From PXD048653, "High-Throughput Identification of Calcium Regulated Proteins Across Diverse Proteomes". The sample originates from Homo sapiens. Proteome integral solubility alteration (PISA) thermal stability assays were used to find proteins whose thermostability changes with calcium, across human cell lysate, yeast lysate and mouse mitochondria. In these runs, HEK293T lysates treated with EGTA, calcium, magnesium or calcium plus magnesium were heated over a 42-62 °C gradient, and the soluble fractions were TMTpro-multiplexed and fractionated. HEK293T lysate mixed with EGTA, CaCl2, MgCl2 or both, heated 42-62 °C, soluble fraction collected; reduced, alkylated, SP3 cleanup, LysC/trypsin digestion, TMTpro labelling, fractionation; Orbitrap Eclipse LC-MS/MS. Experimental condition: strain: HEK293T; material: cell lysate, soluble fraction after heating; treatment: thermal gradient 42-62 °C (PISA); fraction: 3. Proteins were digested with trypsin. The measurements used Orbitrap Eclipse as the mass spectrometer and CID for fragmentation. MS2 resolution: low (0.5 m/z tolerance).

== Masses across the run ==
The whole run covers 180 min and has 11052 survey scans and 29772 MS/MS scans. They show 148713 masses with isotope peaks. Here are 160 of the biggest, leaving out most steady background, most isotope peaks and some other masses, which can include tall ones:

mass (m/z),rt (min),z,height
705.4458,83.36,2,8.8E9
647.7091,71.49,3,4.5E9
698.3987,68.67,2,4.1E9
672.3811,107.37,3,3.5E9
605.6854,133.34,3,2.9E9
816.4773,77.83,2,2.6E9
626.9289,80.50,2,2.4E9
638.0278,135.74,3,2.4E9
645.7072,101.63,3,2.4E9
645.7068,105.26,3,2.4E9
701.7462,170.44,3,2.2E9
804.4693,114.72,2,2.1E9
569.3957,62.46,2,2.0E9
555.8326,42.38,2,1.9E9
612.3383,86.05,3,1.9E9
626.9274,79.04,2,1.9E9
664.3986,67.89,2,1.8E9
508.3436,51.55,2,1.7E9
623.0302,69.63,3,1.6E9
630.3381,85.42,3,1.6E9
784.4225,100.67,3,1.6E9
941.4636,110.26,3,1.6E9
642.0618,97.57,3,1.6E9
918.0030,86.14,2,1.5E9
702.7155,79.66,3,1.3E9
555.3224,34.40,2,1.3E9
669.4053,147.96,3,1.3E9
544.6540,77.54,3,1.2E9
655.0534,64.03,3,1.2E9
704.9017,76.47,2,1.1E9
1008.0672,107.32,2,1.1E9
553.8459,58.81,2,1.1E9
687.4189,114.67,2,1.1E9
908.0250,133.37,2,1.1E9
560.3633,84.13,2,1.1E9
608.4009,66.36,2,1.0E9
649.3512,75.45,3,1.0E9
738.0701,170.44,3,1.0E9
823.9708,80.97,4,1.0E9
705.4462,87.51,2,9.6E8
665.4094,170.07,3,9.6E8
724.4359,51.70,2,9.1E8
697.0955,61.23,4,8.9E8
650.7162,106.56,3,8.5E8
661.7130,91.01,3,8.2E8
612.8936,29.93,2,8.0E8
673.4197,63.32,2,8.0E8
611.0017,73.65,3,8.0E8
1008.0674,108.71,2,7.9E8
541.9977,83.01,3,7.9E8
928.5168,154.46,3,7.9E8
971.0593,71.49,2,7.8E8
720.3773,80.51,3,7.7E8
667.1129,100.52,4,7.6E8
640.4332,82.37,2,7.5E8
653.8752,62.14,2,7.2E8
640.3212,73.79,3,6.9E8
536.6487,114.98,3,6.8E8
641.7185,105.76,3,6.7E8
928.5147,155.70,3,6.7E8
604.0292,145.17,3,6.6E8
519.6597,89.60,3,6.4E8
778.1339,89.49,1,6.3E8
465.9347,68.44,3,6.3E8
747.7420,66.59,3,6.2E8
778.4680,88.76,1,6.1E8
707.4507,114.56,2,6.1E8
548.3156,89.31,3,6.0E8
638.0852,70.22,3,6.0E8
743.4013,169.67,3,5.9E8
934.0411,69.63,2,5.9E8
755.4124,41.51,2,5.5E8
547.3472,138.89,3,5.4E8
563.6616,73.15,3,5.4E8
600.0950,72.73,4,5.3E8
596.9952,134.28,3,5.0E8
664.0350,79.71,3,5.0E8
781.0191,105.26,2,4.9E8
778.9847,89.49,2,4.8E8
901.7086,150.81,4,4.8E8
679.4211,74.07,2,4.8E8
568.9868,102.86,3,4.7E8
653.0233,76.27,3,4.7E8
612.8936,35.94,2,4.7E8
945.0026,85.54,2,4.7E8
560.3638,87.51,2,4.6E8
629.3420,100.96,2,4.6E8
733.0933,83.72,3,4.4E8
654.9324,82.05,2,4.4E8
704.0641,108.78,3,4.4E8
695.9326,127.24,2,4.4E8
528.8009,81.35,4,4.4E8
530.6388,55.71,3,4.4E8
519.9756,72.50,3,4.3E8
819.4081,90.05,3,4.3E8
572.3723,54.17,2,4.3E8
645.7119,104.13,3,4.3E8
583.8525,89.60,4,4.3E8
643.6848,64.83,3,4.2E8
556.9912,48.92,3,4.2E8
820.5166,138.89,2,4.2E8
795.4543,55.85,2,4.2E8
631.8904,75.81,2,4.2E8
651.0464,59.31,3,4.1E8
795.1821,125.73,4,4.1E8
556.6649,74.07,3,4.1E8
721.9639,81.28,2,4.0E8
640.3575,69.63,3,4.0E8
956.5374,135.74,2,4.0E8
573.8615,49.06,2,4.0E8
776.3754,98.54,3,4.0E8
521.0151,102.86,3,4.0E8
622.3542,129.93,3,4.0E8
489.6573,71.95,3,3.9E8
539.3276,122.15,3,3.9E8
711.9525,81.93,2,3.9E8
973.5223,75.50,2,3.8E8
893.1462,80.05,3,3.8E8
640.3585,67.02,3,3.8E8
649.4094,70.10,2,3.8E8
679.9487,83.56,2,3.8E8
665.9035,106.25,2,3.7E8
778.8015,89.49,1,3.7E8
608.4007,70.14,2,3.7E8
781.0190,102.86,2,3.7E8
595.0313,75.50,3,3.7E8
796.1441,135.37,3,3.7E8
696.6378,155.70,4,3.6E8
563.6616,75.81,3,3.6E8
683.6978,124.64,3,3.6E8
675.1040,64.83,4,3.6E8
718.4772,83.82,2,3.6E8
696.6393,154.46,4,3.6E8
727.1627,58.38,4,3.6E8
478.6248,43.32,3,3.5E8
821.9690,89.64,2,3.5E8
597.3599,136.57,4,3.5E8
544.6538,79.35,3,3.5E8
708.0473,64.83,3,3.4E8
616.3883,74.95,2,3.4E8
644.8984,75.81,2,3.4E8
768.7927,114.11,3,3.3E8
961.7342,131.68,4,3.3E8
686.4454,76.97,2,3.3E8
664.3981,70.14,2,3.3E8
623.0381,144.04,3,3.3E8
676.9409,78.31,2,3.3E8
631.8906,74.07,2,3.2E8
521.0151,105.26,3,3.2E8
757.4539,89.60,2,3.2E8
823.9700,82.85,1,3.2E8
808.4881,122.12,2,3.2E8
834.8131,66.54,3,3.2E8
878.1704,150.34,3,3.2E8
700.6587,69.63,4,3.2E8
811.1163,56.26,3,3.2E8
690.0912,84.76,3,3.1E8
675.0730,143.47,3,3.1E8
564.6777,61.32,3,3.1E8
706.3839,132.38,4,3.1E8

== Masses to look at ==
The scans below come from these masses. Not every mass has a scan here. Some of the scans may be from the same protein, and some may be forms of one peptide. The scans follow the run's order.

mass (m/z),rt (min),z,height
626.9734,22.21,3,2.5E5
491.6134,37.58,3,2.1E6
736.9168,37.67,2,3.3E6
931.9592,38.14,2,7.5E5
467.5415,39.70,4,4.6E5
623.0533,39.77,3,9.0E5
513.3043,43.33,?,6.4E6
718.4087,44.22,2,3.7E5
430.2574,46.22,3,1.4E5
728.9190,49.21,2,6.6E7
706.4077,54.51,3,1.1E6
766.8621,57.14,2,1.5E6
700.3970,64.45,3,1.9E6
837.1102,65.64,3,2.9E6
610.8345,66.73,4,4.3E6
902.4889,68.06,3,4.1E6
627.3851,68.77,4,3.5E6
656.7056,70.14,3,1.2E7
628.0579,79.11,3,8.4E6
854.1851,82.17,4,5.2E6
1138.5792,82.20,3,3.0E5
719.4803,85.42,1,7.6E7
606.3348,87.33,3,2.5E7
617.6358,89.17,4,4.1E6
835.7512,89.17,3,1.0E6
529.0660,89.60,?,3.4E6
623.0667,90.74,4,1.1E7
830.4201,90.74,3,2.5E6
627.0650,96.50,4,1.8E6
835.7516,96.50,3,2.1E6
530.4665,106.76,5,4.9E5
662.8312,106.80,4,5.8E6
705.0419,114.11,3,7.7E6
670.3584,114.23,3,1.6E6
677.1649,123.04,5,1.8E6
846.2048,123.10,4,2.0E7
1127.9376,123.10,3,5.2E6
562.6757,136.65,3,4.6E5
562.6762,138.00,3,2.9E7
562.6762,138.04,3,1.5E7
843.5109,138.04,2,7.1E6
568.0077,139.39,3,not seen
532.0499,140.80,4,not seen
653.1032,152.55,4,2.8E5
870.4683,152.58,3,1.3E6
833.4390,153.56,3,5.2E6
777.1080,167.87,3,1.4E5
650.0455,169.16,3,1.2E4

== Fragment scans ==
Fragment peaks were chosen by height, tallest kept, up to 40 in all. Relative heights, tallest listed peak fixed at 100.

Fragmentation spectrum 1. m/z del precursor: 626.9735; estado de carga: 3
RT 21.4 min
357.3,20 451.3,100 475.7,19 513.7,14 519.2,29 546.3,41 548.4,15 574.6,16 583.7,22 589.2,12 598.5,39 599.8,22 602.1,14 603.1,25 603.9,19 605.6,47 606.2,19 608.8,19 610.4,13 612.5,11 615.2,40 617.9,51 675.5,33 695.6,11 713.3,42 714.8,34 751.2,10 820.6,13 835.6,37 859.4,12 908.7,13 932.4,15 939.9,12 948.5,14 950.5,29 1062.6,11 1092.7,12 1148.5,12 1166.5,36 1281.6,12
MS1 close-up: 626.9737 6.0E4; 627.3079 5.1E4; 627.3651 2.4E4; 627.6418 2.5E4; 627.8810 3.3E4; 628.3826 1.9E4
Peptide: [+304.2071]-QIEC[+57.0215]DSEDM[+15.9949]K[+304.2071] 99%
Marked peaks:
- y3^2, 357.3
- y1, 451.3
- b5^2, 475.7
- y6-H2O^2, 513.7
- b6^2, 519.2
- b2, 546.3
- b7^2, 583.7
- y2, 598.5
- y7^2, 603.1
- b3, 675.5
- y3, 713.3
- b9^2, 714.8
- b4, 835.6
- b5-H2O, 932.4
- b5, 950.5
- b7-H2O, 1148.5
- b7, 1166.5
- b8, 1281.6

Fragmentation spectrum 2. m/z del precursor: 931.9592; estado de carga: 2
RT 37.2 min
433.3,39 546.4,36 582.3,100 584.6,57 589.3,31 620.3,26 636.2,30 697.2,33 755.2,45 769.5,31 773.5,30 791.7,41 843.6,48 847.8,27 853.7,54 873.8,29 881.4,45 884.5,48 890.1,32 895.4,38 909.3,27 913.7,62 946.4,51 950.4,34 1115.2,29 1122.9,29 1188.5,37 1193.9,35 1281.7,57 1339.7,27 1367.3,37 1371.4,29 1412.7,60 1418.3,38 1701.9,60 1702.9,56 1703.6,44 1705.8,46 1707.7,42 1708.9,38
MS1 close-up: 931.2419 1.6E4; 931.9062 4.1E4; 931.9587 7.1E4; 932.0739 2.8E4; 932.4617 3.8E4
Relative to scan 1, this peptide measures about 15.99 Da lighter. Recurring here: scan 1's b2, b5 and b8. Moved by the same mass: that scan's y2 to 582.3, y3 to 697.2.
Peptide: [+304.2071]-QIEC[+57.0215]DSEDMK[+304.2071] 99%
Marked peaks:
- b1, 433.3
- b2, 546.4
- y2, 582.3
- y3, 697.2
- y5, 913.7
- b5, 950.4
- y7, 1188.5
- b8, 1281.7
- b9, 1412.7

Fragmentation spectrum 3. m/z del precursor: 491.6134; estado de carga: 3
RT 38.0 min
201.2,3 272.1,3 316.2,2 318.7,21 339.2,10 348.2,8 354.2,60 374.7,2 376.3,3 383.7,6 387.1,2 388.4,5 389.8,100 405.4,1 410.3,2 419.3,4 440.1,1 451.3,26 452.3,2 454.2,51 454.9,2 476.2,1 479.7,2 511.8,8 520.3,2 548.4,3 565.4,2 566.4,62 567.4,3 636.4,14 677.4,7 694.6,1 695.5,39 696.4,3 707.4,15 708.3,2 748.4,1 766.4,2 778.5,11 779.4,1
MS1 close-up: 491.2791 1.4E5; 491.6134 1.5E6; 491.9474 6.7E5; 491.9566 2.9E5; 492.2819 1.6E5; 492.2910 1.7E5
Peptide: [+304.2071]-ALM[+15.9949]AAEDK[+304.2071] 99%
Marked peaks:
- b3^2, 318.7
- b4^2, 354.2
- y4-H2O^2, 374.7
- b1, 376.3
- y4^2, 383.7
- b5^2, 389.8
- y5-H2O^2, 410.3
- y5^2, 419.3
- y1, 451.3
- y1+i, 452.3
- b6^2, 454.2
- b7^2, 511.8
- y2-H2O, 548.4
- y2, 566.4
- y2+i, 567.4
- b3, 636.4
- y3-H2O, 677.4
- y3, 695.5
- y3+i, 696.4
- b4, 707.4
- b4+i, 708.3
- y4, 766.4
- b5, 778.5
- b5+i, 779.4

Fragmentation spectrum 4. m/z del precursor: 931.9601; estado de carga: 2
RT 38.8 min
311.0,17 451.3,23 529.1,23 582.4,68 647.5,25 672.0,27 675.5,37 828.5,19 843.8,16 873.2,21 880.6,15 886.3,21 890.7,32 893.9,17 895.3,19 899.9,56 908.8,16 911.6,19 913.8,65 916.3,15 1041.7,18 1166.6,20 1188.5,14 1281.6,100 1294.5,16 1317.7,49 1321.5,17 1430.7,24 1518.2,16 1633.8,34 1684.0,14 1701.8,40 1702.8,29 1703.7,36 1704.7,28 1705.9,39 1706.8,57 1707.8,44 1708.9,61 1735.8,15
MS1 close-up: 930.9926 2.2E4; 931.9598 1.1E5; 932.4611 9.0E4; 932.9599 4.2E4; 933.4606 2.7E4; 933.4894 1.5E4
The same precursor as scan 2, but 2 min later. The peaks in common include that scan's b8, y2 and y7.
Peptide: [+304.2071]-QIEC[+57.0215]DSEDMK[+304.2071] 99%
Marked peaks:
- y1, 451.3
- y2, 582.4
- a3, 647.5
- b3, 675.5
- b7, 1166.6
- y7, 1188.5
- b8, 1281.6
- y8, 1317.7
- y9, 1430.7

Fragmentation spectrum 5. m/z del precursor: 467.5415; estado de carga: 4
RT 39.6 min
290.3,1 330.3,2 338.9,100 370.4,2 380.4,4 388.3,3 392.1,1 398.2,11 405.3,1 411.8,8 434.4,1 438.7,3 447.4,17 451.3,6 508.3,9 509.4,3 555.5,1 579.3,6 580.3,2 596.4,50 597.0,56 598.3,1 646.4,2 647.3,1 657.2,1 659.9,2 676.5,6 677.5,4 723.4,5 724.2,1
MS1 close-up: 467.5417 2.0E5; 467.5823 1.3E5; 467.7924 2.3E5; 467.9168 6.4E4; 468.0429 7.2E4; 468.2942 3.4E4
Peptide: [+304.2071]-EPDIK[+304.2071]PQK[+304.2071] 99%
Marked peaks:
- y3^2, 338.9
- y4^3, 370.4
- b4^2, 380.4
- y1, 451.3
- y2, 579.3
- y2+i, 580.3
- b5^2, 596.4
- b3, 646.4
- b3+i, 647.3
- y3, 676.5
- y3+i, 677.5

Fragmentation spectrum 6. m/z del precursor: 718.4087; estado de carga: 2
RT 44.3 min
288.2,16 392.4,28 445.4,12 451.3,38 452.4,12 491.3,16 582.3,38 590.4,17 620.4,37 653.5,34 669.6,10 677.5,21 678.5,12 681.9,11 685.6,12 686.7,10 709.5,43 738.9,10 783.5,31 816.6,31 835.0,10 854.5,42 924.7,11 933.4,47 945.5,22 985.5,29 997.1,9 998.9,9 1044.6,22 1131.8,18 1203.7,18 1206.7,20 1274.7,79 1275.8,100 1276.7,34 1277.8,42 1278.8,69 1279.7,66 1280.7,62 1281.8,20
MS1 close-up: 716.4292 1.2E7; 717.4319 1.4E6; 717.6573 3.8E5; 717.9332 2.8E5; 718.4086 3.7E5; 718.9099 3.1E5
Peptide: [+304.2071]-SVEYAMK[+304.2071] 99%
Marked peaks:
- b1, 392.4
- y1, 451.3
- y1+i, 452.4
- b2, 491.3
- y2, 582.3
- b3, 620.4
- y3, 653.5
- p-H2O^2, 709.5
- b4, 783.5
- y4, 816.6
- b5, 854.5
- y5, 945.5
- b6, 985.5
- y6, 1044.6

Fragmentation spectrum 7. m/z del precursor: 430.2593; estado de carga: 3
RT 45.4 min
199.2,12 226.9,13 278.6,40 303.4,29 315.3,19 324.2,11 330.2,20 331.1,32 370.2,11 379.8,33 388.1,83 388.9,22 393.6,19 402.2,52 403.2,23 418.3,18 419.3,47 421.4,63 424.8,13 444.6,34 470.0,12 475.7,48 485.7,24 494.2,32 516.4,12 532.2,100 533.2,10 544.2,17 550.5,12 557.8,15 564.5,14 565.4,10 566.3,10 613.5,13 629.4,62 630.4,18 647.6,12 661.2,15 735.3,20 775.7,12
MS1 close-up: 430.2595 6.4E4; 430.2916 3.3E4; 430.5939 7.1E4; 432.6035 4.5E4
Peptide: [+304.2071]-NIQNLVQR 98%
Marked peaks:
- y5^2, 315.3
- b4^2, 388.1
- y3, 402.2
- b1, 419.3
- b5^2, 444.6
- b6^2, 494.2
- b2, 532.2
- b2+i, 533.2
- b7^2, 557.8
- y5, 629.4
- y5+i, 630.4

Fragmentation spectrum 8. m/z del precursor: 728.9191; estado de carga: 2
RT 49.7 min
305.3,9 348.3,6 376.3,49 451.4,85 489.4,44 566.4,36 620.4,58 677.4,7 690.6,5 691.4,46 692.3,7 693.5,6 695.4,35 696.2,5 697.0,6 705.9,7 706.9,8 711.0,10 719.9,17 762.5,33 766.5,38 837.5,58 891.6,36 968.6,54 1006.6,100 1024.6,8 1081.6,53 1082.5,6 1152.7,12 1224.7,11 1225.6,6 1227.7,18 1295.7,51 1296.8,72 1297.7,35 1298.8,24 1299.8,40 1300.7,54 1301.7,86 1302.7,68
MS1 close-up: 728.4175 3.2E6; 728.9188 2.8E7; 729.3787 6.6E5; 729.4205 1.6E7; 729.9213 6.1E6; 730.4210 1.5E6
Relative to scan 3, the neutral mass is about 15.99 Da lighter. Recurring here: that scan's b1, y1, y2, y3 and y4. Shifted by that mass: scan 3's b3 to 620.4, b4 to 691.4, b5 to 762.5.
Peptide: [+304.2071]-ALMAAEDK[+304.2071] 99%
Marked peaks:
- a1, 348.3
- b1, 376.3
- y1, 451.4
- b2, 489.4
- y2, 566.4
- b3, 620.4
- y3-H2O, 677.4
- b4, 691.4
- b4+i, 692.3
- y3, 695.4
- p-H2O^2, 719.9
- b5, 762.5
- y4, 766.5
- y5, 837.5
- b6, 891.6
- y6, 968.6
- b7, 1006.6
- y7, 1081.6
- y7+i, 1082.5

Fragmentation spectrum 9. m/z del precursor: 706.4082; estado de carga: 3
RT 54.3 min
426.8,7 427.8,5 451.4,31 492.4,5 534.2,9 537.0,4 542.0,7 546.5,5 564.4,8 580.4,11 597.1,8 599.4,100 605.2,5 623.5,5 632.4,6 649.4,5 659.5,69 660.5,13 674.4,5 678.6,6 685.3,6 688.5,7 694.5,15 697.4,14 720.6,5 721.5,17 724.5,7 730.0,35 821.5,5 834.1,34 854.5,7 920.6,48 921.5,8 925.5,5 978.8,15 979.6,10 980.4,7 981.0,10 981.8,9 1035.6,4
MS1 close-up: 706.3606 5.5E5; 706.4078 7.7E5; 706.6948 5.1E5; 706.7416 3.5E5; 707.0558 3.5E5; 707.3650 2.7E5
Peptide: [+304.2071]-K[+304.2071]DMVDPVTGDK[+304.2071] 99%
Marked peaks:
- b2^2, 426.8
- y1, 451.4
- b3^2, 492.4
- b4^2, 542.0
- b5^2, 599.4
- y3, 623.5
- b7^2, 697.4
- y4, 724.5
- b10^2, 834.1
- y6, 920.6
- y6+i, 921.5
- y7, 1035.6

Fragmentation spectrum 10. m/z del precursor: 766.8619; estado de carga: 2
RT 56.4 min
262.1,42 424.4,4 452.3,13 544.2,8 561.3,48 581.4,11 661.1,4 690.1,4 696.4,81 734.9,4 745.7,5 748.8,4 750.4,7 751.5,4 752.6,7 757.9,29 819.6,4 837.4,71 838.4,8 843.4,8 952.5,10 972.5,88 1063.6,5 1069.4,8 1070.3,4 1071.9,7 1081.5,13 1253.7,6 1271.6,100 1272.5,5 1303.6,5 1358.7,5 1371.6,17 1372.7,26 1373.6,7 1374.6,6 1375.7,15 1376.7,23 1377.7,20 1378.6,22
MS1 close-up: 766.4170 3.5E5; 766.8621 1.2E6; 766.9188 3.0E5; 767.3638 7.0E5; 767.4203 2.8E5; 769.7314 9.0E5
Peptide: [+304.2071]-FEDFEPSDSR 99%
Marked peaks:
- y2, 262.1
- a1, 424.4
- b1, 452.3
- y5-NH3, 544.2
- y5, 561.3
- b2, 581.4
- b3, 696.4
- p-H2O^2, 757.9
- y7, 837.4
- y7+i, 838.4
- b4, 843.4
- y8, 952.5
- b5, 972.5
- y9, 1081.5
- b8-H2O, 1253.7
- b8, 1271.6
- b8+i, 1272.5
- b9, 1358.7

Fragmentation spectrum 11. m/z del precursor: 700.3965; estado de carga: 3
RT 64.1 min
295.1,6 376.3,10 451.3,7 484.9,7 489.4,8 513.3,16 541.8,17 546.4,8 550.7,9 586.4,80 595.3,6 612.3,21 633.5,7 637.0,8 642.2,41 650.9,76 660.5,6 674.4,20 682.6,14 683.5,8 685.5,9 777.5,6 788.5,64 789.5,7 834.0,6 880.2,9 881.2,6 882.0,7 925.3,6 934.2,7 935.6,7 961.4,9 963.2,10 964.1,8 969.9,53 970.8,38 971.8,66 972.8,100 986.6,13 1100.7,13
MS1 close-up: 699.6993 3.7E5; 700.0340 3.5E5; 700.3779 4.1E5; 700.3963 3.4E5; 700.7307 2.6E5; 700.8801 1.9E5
Peptide: [+304.2071]-QIC[+57.0215]SQLSERLEK[+304.2071] 90%
Marked peaks:
- y1, 451.3
- b2, 546.4
- y10^2, 777.5
- y11^2, 834.0

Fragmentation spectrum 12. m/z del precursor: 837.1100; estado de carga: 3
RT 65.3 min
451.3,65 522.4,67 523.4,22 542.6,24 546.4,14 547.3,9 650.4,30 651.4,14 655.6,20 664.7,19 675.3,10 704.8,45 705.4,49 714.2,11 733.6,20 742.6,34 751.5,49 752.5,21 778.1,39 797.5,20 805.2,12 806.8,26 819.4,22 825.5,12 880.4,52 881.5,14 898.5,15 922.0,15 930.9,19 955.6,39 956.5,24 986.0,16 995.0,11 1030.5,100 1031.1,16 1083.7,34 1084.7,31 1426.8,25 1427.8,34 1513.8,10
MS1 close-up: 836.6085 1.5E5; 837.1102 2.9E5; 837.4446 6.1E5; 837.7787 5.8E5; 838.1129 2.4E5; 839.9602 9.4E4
Peptide: [+304.2071]-AAVNGYSGSDTVGAGFTQAK[+304.2071] 90%
Marked peaks:
- y1, 451.3
- y2, 522.4
- y2+i, 523.4
- y8^2, 542.6
- b3, 546.4
- y3, 650.4
- y3+i, 651.4
- b11-H2O^2, 655.6
- b11^2, 664.7
- b12-H2O^2, 704.8
- b12^2, 714.2
- b13-H2O^2 or y4-H2O, 733.6
- b13^2, 742.6
- y4, 751.5
- y4+i, 752.5
- b14^2, 778.1
- b15-H2O^2, 797.5
- b15^2 or y14-H2O^2, 806.8
- b16^2 or b6, 880.4
- y5, 898.5
- b17^2, 930.9
- y6, 955.6
- y6+i, 956.5
- b19^2, 1030.5
- y8, 1083.7
- b12, 1426.8

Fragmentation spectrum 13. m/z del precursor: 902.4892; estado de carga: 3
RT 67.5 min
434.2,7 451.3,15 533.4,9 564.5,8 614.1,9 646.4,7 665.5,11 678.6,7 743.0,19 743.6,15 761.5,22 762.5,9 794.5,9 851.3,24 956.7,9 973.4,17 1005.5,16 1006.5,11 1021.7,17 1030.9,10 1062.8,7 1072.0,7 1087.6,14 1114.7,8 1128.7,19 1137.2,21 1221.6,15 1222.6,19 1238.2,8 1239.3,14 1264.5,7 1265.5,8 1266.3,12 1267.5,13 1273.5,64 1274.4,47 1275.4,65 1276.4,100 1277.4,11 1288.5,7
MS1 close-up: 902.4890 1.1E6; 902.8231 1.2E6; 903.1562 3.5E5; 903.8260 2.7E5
Peptide: [+304.2071]-EVLDEDTDEEK[+304.2071]ETLK[+304.2071] 99%
Marked peaks:
- b1, 434.2
- y1, 451.3
- b2, 533.4
- y2, 564.5
- y5^2, 614.1
- b3, 646.4
- y3, 665.5
- y6^2, 678.6
- y7^2, 743.0
- b4, 761.5
- b4+i, 762.5
- y4, 794.5
- y9^2, 851.3
- b11^2, 956.7
- y11^2, 973.4
- b6, 1005.5
- b6+i, 1006.5
- y12^2, 1030.9
- b13^2, 1072.0
- b8, 1221.6

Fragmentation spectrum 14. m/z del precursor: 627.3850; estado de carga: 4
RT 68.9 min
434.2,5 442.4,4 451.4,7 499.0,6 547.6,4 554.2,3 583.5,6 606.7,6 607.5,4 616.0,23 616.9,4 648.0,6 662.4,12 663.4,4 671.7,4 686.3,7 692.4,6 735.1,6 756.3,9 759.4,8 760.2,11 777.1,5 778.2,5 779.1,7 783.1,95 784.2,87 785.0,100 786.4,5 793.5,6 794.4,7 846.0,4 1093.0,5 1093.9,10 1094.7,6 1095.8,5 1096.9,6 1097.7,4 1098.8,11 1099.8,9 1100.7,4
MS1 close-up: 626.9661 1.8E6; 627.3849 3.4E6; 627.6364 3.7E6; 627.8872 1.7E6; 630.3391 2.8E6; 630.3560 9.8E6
Peptide: [+304.2071]-ELDK[+304.2071]AESEIK[+304.2071]K[+304.2071] 99%
Marked peaks:
- b1, 434.2
- y1, 451.4
- b5^2, 583.5
- y8^3, 616.0
- b6^2, 648.0
- b3, 662.4
- b3+i, 663.4
- y6^2, 671.7
- b8^2, 756.3

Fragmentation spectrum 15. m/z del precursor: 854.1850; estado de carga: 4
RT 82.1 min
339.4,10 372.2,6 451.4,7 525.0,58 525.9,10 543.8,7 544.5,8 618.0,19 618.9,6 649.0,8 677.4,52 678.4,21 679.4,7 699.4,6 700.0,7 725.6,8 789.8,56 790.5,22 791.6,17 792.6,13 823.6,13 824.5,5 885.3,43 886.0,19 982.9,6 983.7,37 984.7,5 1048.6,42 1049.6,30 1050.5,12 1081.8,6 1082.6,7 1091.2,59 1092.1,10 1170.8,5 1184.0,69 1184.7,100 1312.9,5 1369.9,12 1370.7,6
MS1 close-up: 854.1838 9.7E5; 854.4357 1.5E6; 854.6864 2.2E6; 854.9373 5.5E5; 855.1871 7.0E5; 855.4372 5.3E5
Peptide: [+304.2071]-C[+57.0215]LHSVGQPLTGQGEPVSQWPC[+57.0215]NPEK[+304.2071] 99%
Marked peaks:
- y3^2, 339.4
- y6^2, 525.0
- b7^2, 543.8
- y7^2, 618.0
- b9^2, 649.0
- y3, 677.4
- y3+i, 678.4
- b10^2, 699.4
- y9^2, 725.6
- y11^2, 823.6
- b14^2, 885.3
- b16^2, 982.9
- y6, 1048.6
- y6+i, 1049.6
- b18-H2O^2, 1081.8
- b19^2, 1184.0

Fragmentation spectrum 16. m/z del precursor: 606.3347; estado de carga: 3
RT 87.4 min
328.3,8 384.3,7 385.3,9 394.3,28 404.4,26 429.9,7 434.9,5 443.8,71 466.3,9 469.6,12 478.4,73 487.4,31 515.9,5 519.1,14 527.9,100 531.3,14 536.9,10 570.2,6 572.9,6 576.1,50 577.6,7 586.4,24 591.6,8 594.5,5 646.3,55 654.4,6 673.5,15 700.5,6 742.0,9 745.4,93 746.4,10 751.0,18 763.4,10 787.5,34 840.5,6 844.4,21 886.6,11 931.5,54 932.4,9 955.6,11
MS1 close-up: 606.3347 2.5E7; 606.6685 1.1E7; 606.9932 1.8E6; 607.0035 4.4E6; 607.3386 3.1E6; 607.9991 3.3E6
Peptide: [+304.2071]-VPTANVSVVDLT[-18.0106]C[+57.0215]R 80%
Marked peaks:
- b5^2, 394.3
- b1, 404.4
- b6^2, 443.8
- y8^2, 466.3
- b7-H2O^2, 478.4
- b7^2, 487.4
- y9^2, 515.9
- b8-H2O^2, 527.9
- y4, 531.3
- b8^2, 536.9
- y10^2, 572.9
- b9^2, 586.4
- y5, 646.3
- b4, 673.5
- b11^2, 700.5
- b12^2, 742.0
- y6, 745.4
- y6+i, 746.4
- b5, 787.5
- y7, 844.4
- b6, 886.6
- y8, 931.5
- y8+i, 932.4
- b7-H2O, 955.6

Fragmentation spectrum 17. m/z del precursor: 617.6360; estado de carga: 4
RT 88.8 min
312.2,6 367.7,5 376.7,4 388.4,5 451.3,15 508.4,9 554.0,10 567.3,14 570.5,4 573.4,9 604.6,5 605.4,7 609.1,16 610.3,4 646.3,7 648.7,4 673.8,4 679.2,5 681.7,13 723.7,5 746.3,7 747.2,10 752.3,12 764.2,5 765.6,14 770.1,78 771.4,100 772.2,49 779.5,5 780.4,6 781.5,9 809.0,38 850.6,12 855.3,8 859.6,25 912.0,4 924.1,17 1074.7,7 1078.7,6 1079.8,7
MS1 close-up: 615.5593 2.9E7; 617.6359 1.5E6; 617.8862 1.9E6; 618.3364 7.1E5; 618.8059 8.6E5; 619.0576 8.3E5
Peptide: [+304.2071]-EVLLGLK[+304.2071]PC[+57.0215]EIK[+304.2071]R 95%
Marked peaks:
- y6^2, 554.0
- y9^3, 570.5
- b3, 646.3
- b7^2, 681.7
- b12^3, 765.6
- y7^2, 770.1
- y9^2, 855.3

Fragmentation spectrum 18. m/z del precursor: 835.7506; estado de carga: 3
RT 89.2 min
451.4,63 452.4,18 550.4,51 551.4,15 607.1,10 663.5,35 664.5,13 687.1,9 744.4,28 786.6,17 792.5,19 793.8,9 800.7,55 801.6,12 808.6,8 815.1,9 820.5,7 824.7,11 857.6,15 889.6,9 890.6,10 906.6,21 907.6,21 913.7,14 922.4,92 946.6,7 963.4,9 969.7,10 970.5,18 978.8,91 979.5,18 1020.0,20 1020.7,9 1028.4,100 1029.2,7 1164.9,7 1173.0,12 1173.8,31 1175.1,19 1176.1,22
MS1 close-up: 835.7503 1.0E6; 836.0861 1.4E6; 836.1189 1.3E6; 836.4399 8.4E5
Peptide: [+304.2071]-HMSEFM[+15.9949]EC[+57.0215]NLNELVK[+304.2071] 65%; else [+304.2071]-HM[+15.9949]SEFMEC[+57.0215]NLNELVK[+304.2071] 35%
The site of the modification is ambiguous.
Marked peaks (top candidate):
- y1, 451.4
- y1+i, 452.4
- y2, 550.4
- y2+i, 551.4
- b7^2, 607.1
- y3, 663.5
- y3+i, 664.5
- b8^2, 687.1
- y4, 792.5
- b10^2, 800.7
- b11^2, 857.6
- y5-NH3, 889.6
- y5, 906.6
- b12^2, 922.4
- b13-H2O^2, 969.7
- b13^2, 978.8
- b14^2, 1028.4

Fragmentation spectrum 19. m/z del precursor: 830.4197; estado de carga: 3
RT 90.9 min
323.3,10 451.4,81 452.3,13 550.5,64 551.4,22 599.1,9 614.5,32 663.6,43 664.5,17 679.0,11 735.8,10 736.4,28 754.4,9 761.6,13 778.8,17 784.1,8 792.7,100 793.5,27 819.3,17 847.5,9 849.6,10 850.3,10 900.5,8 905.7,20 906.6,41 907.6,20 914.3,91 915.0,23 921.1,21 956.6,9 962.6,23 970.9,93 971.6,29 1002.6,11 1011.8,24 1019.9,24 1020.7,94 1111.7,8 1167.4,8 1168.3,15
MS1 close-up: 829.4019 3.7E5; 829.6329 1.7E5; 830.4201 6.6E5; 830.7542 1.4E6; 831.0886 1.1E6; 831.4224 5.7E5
Peptide: [+304.2071]-HMSEFMEC[+57.0215]NLNELVK[+304.2071] 99%
Marked peaks:
- y1, 451.4
- y1+i, 452.3
- y2, 550.5
- y2+i, 551.4
- b7^2, 599.1
- y3, 663.6
- y3+i, 664.5
- b8^2, 679.0
- b9^2, 735.8
- b10-NH3^2, 784.1
- y4 or b10^2, 792.7
- b11^2, 849.6
- y5, 906.6
- y5+i, 907.6
- b12^2, 914.3
- b13^2, 970.9
- y6-NH3, 1002.6
- b14^2 or y6, 1019.9

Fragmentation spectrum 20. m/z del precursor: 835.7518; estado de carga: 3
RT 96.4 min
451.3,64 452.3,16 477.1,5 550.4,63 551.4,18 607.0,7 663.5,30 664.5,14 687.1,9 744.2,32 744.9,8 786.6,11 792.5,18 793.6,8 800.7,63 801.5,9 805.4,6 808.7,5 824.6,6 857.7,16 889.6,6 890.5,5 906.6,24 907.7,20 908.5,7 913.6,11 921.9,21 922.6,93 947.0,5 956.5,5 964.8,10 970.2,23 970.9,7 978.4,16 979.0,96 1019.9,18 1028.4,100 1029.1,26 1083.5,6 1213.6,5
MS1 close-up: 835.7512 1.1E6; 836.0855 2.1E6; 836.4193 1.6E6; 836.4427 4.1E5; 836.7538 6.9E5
Against scan 19, the neutral mass is about 16.00 Da heavier. The peaks in common include that scan's y1, y2, y3 and y5. Moved by the same mass, divided by the ion's charge: scan 19's b7^2 to 607.0, b8^2 to 687.1, b9^2 to 744.2, b11^2 to 857.7, b12^2 to 921.9.
Peptide: [+304.2071]-HM[+15.9949]SEFMEC[+57.0215]NLNELVK[+304.2071] 85%; else [+304.2071]-HMSEFM[+15.9949]EC[+57.0215]NLNELVK[+304.2071] 15%
The site of the modification is ambiguous.
Marked peaks (top candidate):
- y1, 451.3
- y1+i, 452.3
- y2, 550.4
- y2+i, 551.4
- b7^2, 607.0
- y3, 663.5
- y3+i, 664.5
- b8^2, 687.1
- b9^2, 744.2
- y4, 792.5
- y4+i, 793.6
- b10^2, 800.7
- b4, 805.4
- b11^2, 857.7
- y5-NH3, 889.6
- y5, 906.6
- b12^2, 921.9
- b13^2, 978.4
- b14^2, 1028.4
- b6, 1083.5

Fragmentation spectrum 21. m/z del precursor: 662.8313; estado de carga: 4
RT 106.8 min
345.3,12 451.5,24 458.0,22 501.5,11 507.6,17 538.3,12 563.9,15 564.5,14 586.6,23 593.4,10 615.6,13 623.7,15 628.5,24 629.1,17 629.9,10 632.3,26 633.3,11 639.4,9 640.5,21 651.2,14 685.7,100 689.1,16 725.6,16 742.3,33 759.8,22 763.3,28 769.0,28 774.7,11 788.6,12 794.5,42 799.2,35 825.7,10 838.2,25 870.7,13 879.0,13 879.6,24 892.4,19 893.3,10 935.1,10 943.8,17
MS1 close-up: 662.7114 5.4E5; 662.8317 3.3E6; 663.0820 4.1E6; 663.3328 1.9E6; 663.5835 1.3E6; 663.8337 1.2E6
Peptide: HMSEFMEC[+57.0215]NLNELVK[+304.2071]HGLR 99%
Marked peaks:
- y3, 345.3
- y6^2, 507.6
- y12^3, 586.6
- y8^2, 628.5
- b5, 632.3
- b5+i, 633.3
- b10^2, 640.5
- y9^2, 685.7
- y10^2, 742.3
- b6, 763.3
- y17^3, 794.5
- y11^2, 799.2
- y12^2, 879.0
- b7, 892.4
- b7+i, 893.3
- y13^2, 943.8

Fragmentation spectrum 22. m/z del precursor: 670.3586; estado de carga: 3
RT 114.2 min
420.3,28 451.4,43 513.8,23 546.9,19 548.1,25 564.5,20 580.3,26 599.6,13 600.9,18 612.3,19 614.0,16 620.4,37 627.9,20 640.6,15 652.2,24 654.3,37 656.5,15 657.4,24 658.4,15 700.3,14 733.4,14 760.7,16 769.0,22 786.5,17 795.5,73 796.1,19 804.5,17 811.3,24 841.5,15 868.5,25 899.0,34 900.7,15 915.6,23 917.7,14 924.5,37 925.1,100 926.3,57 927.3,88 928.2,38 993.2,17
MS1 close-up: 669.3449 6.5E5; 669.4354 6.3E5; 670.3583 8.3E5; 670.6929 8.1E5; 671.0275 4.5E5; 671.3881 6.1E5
Peptide: [+304.2071]-DFLREEEEIAAQVR 99%
Marked peaks:
- b1, 420.3
- b6^2, 548.1
- b7^2, 612.3
- y6, 657.4
- b9^2, 733.4
- b10^2, 769.0
- y7, 786.5
- y13^2, 795.5
- b11^2, 804.5
- b12^2, 868.5
- y8, 915.6

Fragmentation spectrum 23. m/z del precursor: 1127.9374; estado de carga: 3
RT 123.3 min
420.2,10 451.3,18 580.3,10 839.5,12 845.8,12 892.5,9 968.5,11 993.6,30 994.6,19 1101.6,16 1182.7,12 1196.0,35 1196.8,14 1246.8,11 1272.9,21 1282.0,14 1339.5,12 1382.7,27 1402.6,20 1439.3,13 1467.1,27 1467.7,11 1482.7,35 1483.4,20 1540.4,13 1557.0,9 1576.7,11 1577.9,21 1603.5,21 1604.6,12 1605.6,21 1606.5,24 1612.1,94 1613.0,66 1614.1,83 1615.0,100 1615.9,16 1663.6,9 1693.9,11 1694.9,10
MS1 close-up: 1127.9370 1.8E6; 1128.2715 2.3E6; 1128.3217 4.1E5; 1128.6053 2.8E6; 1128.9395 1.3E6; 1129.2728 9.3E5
Peptide: [+304.2071]-DSLSNATPC[+57.0215]AVLRPSGAVVTLEC[+57.0215]VEK[+304.2071] 90%
Marked peaks:
- b1 or y4^2, 420.2
- y1, 451.3
- y2, 580.3
- y4, 839.5
- b13^2, 845.8
- b6, 892.5
- y5, 968.5
- b7, 993.6
- b7+i, 994.6
- y7, 1182.7
- b11-H2O, 1402.6
- y12-H2O, 1577.9

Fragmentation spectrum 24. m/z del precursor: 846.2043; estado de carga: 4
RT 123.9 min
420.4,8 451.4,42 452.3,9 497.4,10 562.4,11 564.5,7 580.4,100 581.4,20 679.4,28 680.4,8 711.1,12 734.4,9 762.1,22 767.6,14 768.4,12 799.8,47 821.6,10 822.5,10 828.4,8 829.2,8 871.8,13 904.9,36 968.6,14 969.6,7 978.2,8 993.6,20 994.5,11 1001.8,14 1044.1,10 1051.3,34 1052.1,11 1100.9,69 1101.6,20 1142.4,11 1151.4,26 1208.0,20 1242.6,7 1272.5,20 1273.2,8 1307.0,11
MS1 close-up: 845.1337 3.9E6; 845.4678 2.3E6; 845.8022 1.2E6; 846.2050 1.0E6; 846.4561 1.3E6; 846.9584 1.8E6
The same neutral mass as scan 23, in a different charge state. Recurring here: that scan's b7, y1, y2 and y5.
Peptide: [+304.2071]-DSLSNATPC[+57.0215]AVLRPSGAVVTLEC[+57.0215]VEK[+304.2071] 99%
Marked peaks:
- y1, 451.4
- y1+i, 452.3
- b7^2, 497.4
- y2-H2O, 562.4
- y2, 580.4
- y2+i, 581.4
- y3, 679.4
- y3+i, 680.4
- b12^2, 767.6
- b5, 821.6
- y4-NH3, 822.5
- y5, 968.6
- y5+i, 969.6
- b7, 993.6
- b7+i, 994.5
- b17^2, 1001.8
- b18^2, 1051.3
- b19^2, 1100.9
- b20^2, 1151.4
- b21^2, 1208.0
- b22^2 or y21-H2O^2, 1272.5

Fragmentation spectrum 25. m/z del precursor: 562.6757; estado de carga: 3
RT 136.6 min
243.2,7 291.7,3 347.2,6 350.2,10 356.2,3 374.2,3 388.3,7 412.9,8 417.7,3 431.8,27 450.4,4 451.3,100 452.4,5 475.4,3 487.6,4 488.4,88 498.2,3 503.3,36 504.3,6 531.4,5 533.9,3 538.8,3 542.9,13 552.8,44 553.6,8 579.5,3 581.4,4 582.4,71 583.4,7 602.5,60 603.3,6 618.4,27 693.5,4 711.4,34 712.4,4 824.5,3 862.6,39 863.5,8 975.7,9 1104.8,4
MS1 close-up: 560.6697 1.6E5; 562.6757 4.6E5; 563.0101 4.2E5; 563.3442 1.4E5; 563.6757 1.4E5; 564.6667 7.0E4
Peptide: [+304.2071]-ILAPYLEMK[+304.2071] 99%
Marked peaks:
- y2^2, 291.7
- b4^2, 350.2
- y3^2, 356.2
- y4^2, 412.9
- b5^2, 431.8
- y1, 451.3
- y1+i, 452.4
- b6^2, 488.4
- b2, 531.4
- y6-H2O^2, 533.9
- y6^2, 542.9
- b7^2, 552.8
- y2, 582.4
- y2+i, 583.4
- b3, 602.5
- b3+i, 603.3
- b8^2, 618.4
- y3-H2O, 693.5
- y3, 711.4
- y3+i, 712.4
- y4, 824.5
- b5, 862.6
- b5+i, 863.5
- b6, 975.7
- b7, 1104.8

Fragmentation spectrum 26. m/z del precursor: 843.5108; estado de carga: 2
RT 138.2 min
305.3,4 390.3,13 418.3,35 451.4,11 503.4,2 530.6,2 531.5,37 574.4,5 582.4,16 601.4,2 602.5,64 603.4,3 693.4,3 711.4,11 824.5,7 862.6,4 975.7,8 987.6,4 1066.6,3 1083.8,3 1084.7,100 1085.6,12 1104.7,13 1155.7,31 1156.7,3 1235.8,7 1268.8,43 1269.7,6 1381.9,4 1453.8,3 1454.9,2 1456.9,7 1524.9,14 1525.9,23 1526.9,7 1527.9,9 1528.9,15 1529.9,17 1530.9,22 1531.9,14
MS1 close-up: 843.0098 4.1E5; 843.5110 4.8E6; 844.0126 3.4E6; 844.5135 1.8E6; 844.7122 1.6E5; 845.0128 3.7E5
The same neutral mass as scan 25, at another charge, but 2 min later. Shared peaks include that scan's b3, b5, b6, b7, y1, y2, y3 and y4.
Peptide: [+304.2071]-ILAPYLEMK[+304.2071] 99%
Marked peaks:
- a1, 390.3
- b1, 418.3
- y1, 451.4
- a2, 503.4
- b2, 531.5
- a3, 574.4
- y2, 582.4
- b3, 602.5
- b3+i, 603.4
- y3-H2O, 693.4
- y3, 711.4
- y4, 824.5
- b5, 862.6
- b6, 975.7
- y5, 987.6
- y6-H2O, 1066.6
- y6, 1084.7
- y6+i, 1085.6
- b7, 1104.7
- y7, 1155.7
- y7+i, 1156.7
- b8, 1235.8
- y8, 1268.8
- y8+i, 1269.7

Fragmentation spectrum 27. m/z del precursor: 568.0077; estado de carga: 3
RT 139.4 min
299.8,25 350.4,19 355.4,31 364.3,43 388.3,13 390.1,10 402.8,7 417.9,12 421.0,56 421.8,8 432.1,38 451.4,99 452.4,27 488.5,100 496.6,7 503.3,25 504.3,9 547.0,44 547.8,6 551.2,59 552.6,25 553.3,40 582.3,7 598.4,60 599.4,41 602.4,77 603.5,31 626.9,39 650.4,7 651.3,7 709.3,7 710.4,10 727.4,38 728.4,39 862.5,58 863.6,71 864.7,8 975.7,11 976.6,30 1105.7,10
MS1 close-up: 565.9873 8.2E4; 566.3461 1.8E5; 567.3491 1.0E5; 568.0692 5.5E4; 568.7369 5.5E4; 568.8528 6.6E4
Compared with scan 26, this peptide measures about 15.99 Da heavier. Recurring here: scan 26's b3, b5, b6 and y1. Shifted by that mass: that scan's y2 to 598.4, y3 to 727.4.
Peptide: [+304.2071]-ILAPYLEM[+15.9949]K[+304.2071] 99%
Marked peaks:
- y2^2, 299.8
- b4^2, 350.4
- y3^2, 364.3
- y4^2, 421.0
- b5^2, 432.1
- y1, 451.4
- y1+i, 452.4
- b6^2, 488.5
- y6^2, 551.2
- b7^2, 553.3
- y2, 598.4
- b3, 602.4
- b3+i, 603.5
- y3-H2O, 709.3
- y3-NH3, 710.4
- y3, 727.4
- b5, 862.5
- b6, 975.7

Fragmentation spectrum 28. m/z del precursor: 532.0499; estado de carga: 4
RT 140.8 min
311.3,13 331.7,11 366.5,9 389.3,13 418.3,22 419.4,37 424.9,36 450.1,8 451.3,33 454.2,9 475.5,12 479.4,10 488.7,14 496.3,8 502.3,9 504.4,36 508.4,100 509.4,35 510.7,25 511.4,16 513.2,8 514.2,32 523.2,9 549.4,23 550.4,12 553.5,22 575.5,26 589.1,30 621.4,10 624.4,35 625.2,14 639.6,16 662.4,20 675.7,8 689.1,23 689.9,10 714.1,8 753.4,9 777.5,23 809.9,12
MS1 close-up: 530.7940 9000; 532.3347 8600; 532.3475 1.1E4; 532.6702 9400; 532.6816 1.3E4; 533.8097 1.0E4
Peptide: [+304.2071]-MLIDAQEAAEQLGK[+304.2071] 99%
Marked peaks:
- y3^2, 311.3
- b5^2, 424.9
- y1, 451.3
- y6^2, 475.5
- y2, 508.4
- y2+i, 509.4
- b2, 549.4
- b7^2, 553.5
- y8^2, 575.5
- b8^2, 589.1
- y3, 621.4
- b9^2, 624.4
- y9^2, 639.6
- b3, 662.4
- b10^2, 689.1
- b11^2, 753.4
- b4, 777.5

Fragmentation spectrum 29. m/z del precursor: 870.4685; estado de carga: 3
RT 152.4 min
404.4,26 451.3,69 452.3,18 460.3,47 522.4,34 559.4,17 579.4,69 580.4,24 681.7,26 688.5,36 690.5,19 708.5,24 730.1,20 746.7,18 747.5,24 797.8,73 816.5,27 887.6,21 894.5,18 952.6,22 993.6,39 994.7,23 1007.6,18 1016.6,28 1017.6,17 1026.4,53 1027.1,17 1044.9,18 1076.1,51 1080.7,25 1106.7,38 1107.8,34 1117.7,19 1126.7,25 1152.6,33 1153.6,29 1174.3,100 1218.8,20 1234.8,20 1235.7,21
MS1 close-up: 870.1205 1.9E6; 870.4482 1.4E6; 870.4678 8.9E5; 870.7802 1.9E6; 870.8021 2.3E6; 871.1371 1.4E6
Peptide: [+304.2071]-LIEAYVIQC[+57.0215]QAEAQEVTIAR 99%
Marked peaks:
- y4, 460.3
- y5, 559.4
- y6 or y12^2, 688.5
- b11^2, 797.8
- y7, 816.5
- y8, 887.6
- b5, 894.5
- b14-H2O^2, 952.6
- b6, 993.6
- b6+i, 994.7
- y9, 1016.6
- y9+i, 1017.6
- b15^2, 1026.4
- b7, 1106.7
- b7+i, 1107.8
- b8, 1234.8

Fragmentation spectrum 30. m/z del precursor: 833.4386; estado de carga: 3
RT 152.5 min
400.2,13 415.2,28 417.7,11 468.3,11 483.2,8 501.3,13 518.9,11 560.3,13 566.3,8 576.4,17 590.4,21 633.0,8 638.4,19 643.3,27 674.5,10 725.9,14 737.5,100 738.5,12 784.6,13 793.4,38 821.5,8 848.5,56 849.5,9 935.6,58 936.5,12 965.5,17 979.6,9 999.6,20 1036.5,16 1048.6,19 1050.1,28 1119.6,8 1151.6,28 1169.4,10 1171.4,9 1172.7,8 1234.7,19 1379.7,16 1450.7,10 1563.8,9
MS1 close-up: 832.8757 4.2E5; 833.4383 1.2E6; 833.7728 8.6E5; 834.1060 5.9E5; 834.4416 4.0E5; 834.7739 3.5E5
Peptide: [+304.2071]-GVEFPMADLDALSPIHTPQR 99%
Marked peaks:
- y3, 400.2
- y8^2, 468.3
- y4, 501.3
- b7^2, 518.9
- y10^2, 560.3
- b8^2, 576.4
- b3, 590.4
- b9^2, 633.0
- y5, 638.4
- y12^2, 674.5
- b11^2, 725.9
- b4, 737.5
- b4+i, 738.5
- y7, 848.5
- y7+i, 849.5
- y8, 935.6
- y8+i, 936.5
- b6, 965.5
- b16^2, 999.6
- b7, 1036.5
- y9, 1048.6
- b17^2, 1050.1
- y10, 1119.6
- b8, 1151.6
- y11, 1234.7
- b10, 1379.7
- b11, 1450.7
- b12, 1563.8

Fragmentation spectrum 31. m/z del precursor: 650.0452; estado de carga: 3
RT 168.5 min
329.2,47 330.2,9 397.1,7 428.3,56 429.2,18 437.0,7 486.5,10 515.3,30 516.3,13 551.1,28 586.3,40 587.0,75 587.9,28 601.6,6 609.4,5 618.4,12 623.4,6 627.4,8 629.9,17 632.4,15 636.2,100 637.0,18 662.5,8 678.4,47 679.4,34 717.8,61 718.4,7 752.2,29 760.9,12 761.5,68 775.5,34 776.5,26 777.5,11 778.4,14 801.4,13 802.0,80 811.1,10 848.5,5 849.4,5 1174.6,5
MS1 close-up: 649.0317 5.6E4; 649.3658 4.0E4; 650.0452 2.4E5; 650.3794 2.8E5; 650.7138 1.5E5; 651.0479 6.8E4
Peptide: [+304.2071]-PFLLPVEAVYSVPGR 99%
Marked peaks:
- y3, 329.2
- y4, 428.3
- y4+i, 429.2
- b5^2, 437.0
- b6^2, 486.5
- y5, 515.3
- y5+i, 516.3
- b7^2, 551.1
- b8^2, 586.3
- b9^2, 636.2
- b3, 662.5
- y6, 678.4
- b10^2, 717.8
- b11-H2O^2, 752.2
- b11^2, 760.9
- b4, 775.5
- y8, 848.5

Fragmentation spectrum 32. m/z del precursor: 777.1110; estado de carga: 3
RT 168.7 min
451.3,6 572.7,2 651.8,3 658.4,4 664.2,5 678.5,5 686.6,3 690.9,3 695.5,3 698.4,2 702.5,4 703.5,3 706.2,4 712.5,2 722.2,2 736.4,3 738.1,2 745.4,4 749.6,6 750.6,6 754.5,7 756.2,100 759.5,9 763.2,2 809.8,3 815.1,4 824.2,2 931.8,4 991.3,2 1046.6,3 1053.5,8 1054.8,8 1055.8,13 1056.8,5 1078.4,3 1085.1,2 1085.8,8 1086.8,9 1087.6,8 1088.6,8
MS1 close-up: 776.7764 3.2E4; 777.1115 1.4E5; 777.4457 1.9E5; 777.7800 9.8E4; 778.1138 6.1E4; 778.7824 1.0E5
Peptide: [+304.2071]-VANIIAEVAK[+304.2071]NEFM[+15.9949]R 50%
Marked peaks:
- b4, 702.5
- y5, 712.5

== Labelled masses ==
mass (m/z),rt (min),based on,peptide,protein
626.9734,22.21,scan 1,[+304.2071]-QIEC[+57.0215]DSEDM[+15.9949]K[+304.2071],THOC1
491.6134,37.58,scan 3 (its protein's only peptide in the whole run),[+304.2071]-ALM[+15.9949]AAEDK[+304.2071],TPM1 (or a close relative) (rests on one peptide)
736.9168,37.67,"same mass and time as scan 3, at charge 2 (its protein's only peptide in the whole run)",[+304.2071]-ALM[+15.9949]AAEDK[+304.2071],TPM1 (or a close relative) (rests on one peptide)
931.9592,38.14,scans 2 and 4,[+304.2071]-QIEC[+57.0215]DSEDMK[+304.2071],THOC1
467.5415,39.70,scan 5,[+304.2071]-EPDIK[+304.2071]PQK[+304.2071],BROX
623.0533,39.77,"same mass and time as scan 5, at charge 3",[+304.2071]-EPDIK[+304.2071]PQK[+304.2071],BROX
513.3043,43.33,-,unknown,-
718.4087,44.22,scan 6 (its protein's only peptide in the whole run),[+304.2071]-SVEYAMK[+304.2071],LIG3 (rests on one peptide)
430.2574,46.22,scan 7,[+304.2071]-NIQNLVQR,CIAO3
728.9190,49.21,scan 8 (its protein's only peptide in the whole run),[+304.2071]-ALMAAEDK[+304.2071],TPM1 (or a close relative) (rests on one peptide)
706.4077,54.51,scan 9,[+304.2071]-K[+304.2071]DMVDPVTGDK[+304.2071],NOSIP
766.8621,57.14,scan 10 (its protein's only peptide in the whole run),[+304.2071]-FEDFEPSDSR,HECTD3 (rests on one peptide)
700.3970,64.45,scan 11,[+304.2071]-QIC[+57.0215]SQLSERLEK[+304.2071],RABGAP1
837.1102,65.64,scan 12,[+304.2071]-AAVNGYSGSDTVGAGFTQAK[+304.2071],HSPA12A
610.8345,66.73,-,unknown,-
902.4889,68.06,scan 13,[+304.2071]-EVLDEDTDEEK[+304.2071]ETLK[+304.2071],RABGAP1
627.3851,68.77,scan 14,[+304.2071]-ELDK[+304.2071]AESEIK[+304.2071]K[+304.2071],RABGAP1
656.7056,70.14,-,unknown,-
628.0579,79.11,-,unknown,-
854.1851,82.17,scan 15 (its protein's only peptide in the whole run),[+304.2071]-C[+57.0215]LHSVGQPLTGQGEPVSQWPC[+57.0215]NPEK[+304.2071],PCK2 (rests on one peptide)
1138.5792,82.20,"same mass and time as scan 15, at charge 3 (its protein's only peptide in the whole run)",[+304.2071]-C[+57.0215]LHSVGQPLTGQGEPVSQWPC[+57.0215]NPEK[+304.2071],PCK2 (rests on one peptide)
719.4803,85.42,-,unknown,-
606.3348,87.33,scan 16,[+304.2071]-VPTANVSVVDLT[-18.0106]C[+57.0215]R (uncertain),"GAPDH, if the peptide is right"
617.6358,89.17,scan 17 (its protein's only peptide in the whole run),[+304.2071]-EVLLGLK[+304.2071]PC[+57.0215]EIK[+304.2071]R,ARHGEF12 (rests on one peptide)
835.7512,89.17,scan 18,[+304.2071]-HMSEFM[+15.9949]EC[+57.0215]NLNELVK[+304.2071] (site uncertain),PSMA1
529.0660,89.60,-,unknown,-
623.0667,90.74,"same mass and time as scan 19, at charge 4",[+304.2071]-HMSEFMEC[+57.0215]NLNELVK[+304.2071],PSMA1
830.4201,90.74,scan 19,[+304.2071]-HMSEFMEC[+57.0215]NLNELVK[+304.2071],PSMA1
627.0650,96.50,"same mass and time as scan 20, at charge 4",[+304.2071]-HM[+15.9949]SEFMEC[+57.0215]NLNELVK[+304.2071] (site uncertain),PSMA1
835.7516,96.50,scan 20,[+304.2071]-HM[+15.9949]SEFMEC[+57.0215]NLNELVK[+304.2071] (site uncertain),PSMA1
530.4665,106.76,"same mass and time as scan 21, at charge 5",HMSEFMEC[+57.0215]NLNELVK[+304.2071]HGLR,PSMA1
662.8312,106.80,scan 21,HMSEFMEC[+57.0215]NLNELVK[+304.2071]HGLR,PSMA1
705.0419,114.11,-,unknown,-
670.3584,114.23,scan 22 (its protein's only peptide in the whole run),[+304.2071]-DFLREEEEIAAQVR,HMGXB4 (rests on one peptide)
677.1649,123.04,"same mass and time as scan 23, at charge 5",[+304.2071]-DSLSNATPC[+57.0215]AVLRPSGAVVTLEC[+57.0215]VEK[+304.2071],NOSIP
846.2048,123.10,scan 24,[+304.2071]-DSLSNATPC[+57.0215]AVLRPSGAVVTLEC[+57.0215]VEK[+304.2071],NOSIP
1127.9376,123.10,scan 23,[+304.2071]-DSLSNATPC[+57.0215]AVLRPSGAVVTLEC[+57.0215]VEK[+304.2071],NOSIP
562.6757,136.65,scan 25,[+304.2071]-ILAPYLEMK[+304.2071],THOC1
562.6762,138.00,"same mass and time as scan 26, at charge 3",[+304.2071]-ILAPYLEMK[+304.2071],THOC1
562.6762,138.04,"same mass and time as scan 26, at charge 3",[+304.2071]-ILAPYLEMK[+304.2071],THOC1
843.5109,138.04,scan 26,[+304.2071]-ILAPYLEMK[+304.2071],THOC1
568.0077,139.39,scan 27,[+304.2071]-ILAPYLEM[+15.9949]K[+304.2071],THOC1
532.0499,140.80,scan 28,[+304.2071]-MLIDAQEAAEQLGK[+304.2071],RAP1GDS1
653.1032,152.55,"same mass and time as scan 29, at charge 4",[+304.2071]-LIEAYVIQC[+57.0215]QAEAQEVTIAR,BROX
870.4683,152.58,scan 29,[+304.2071]-LIEAYVIQC[+57.0215]QAEAQEVTIAR,BROX
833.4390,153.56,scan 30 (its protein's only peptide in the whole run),[+304.2071]-GVEFPMADLDALSPIHTPQR,TOM1L2 (rests on one peptide)
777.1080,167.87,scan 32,[+304.2071]-VANIIAEVAK[+304.2071]NEFM[+15.9949]R (uncertain),"RAP1GDS1 (or a close relative), if the peptide is right"
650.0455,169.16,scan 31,[+304.2071]-PFLLPVEAVYSVPGR,TUFM

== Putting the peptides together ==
- Scans 1, 2, 4, 25, 26 and 27: 2 peptides of THO complex subunit 1 (THOC1, Q96FV9). These scans cover residues 587-595 and 601-610 of its 657 residues.
- Scans 5 and 29: 2 peptides of BRO1 domain-containing protein BROX (BROX, Q5VW32). These scans cover residues 179-198 and 397-404 of its 411 residues.
- Scans 9, 23 and 24: 2 peptides of Nitric oxide synthase-interacting protein (NOSIP, Q9Y314). These scans cover residues 228-253 and 257-267 of its 301 residues.
- Scans 11, 13 and 14: 3 peptides of Rab GTPase-activating protein 1 (RABGAP1, Q9Y3P9). These scans cover residues 919-929, 939-950 and 990-1004 of its 1069 residues.
- Scans 18, 19, 20 and 21: 2 peptides of Proteasome subunit alpha type-1 (PSMA1, P25786). These scans cover residues 175-193 of its 263 residues.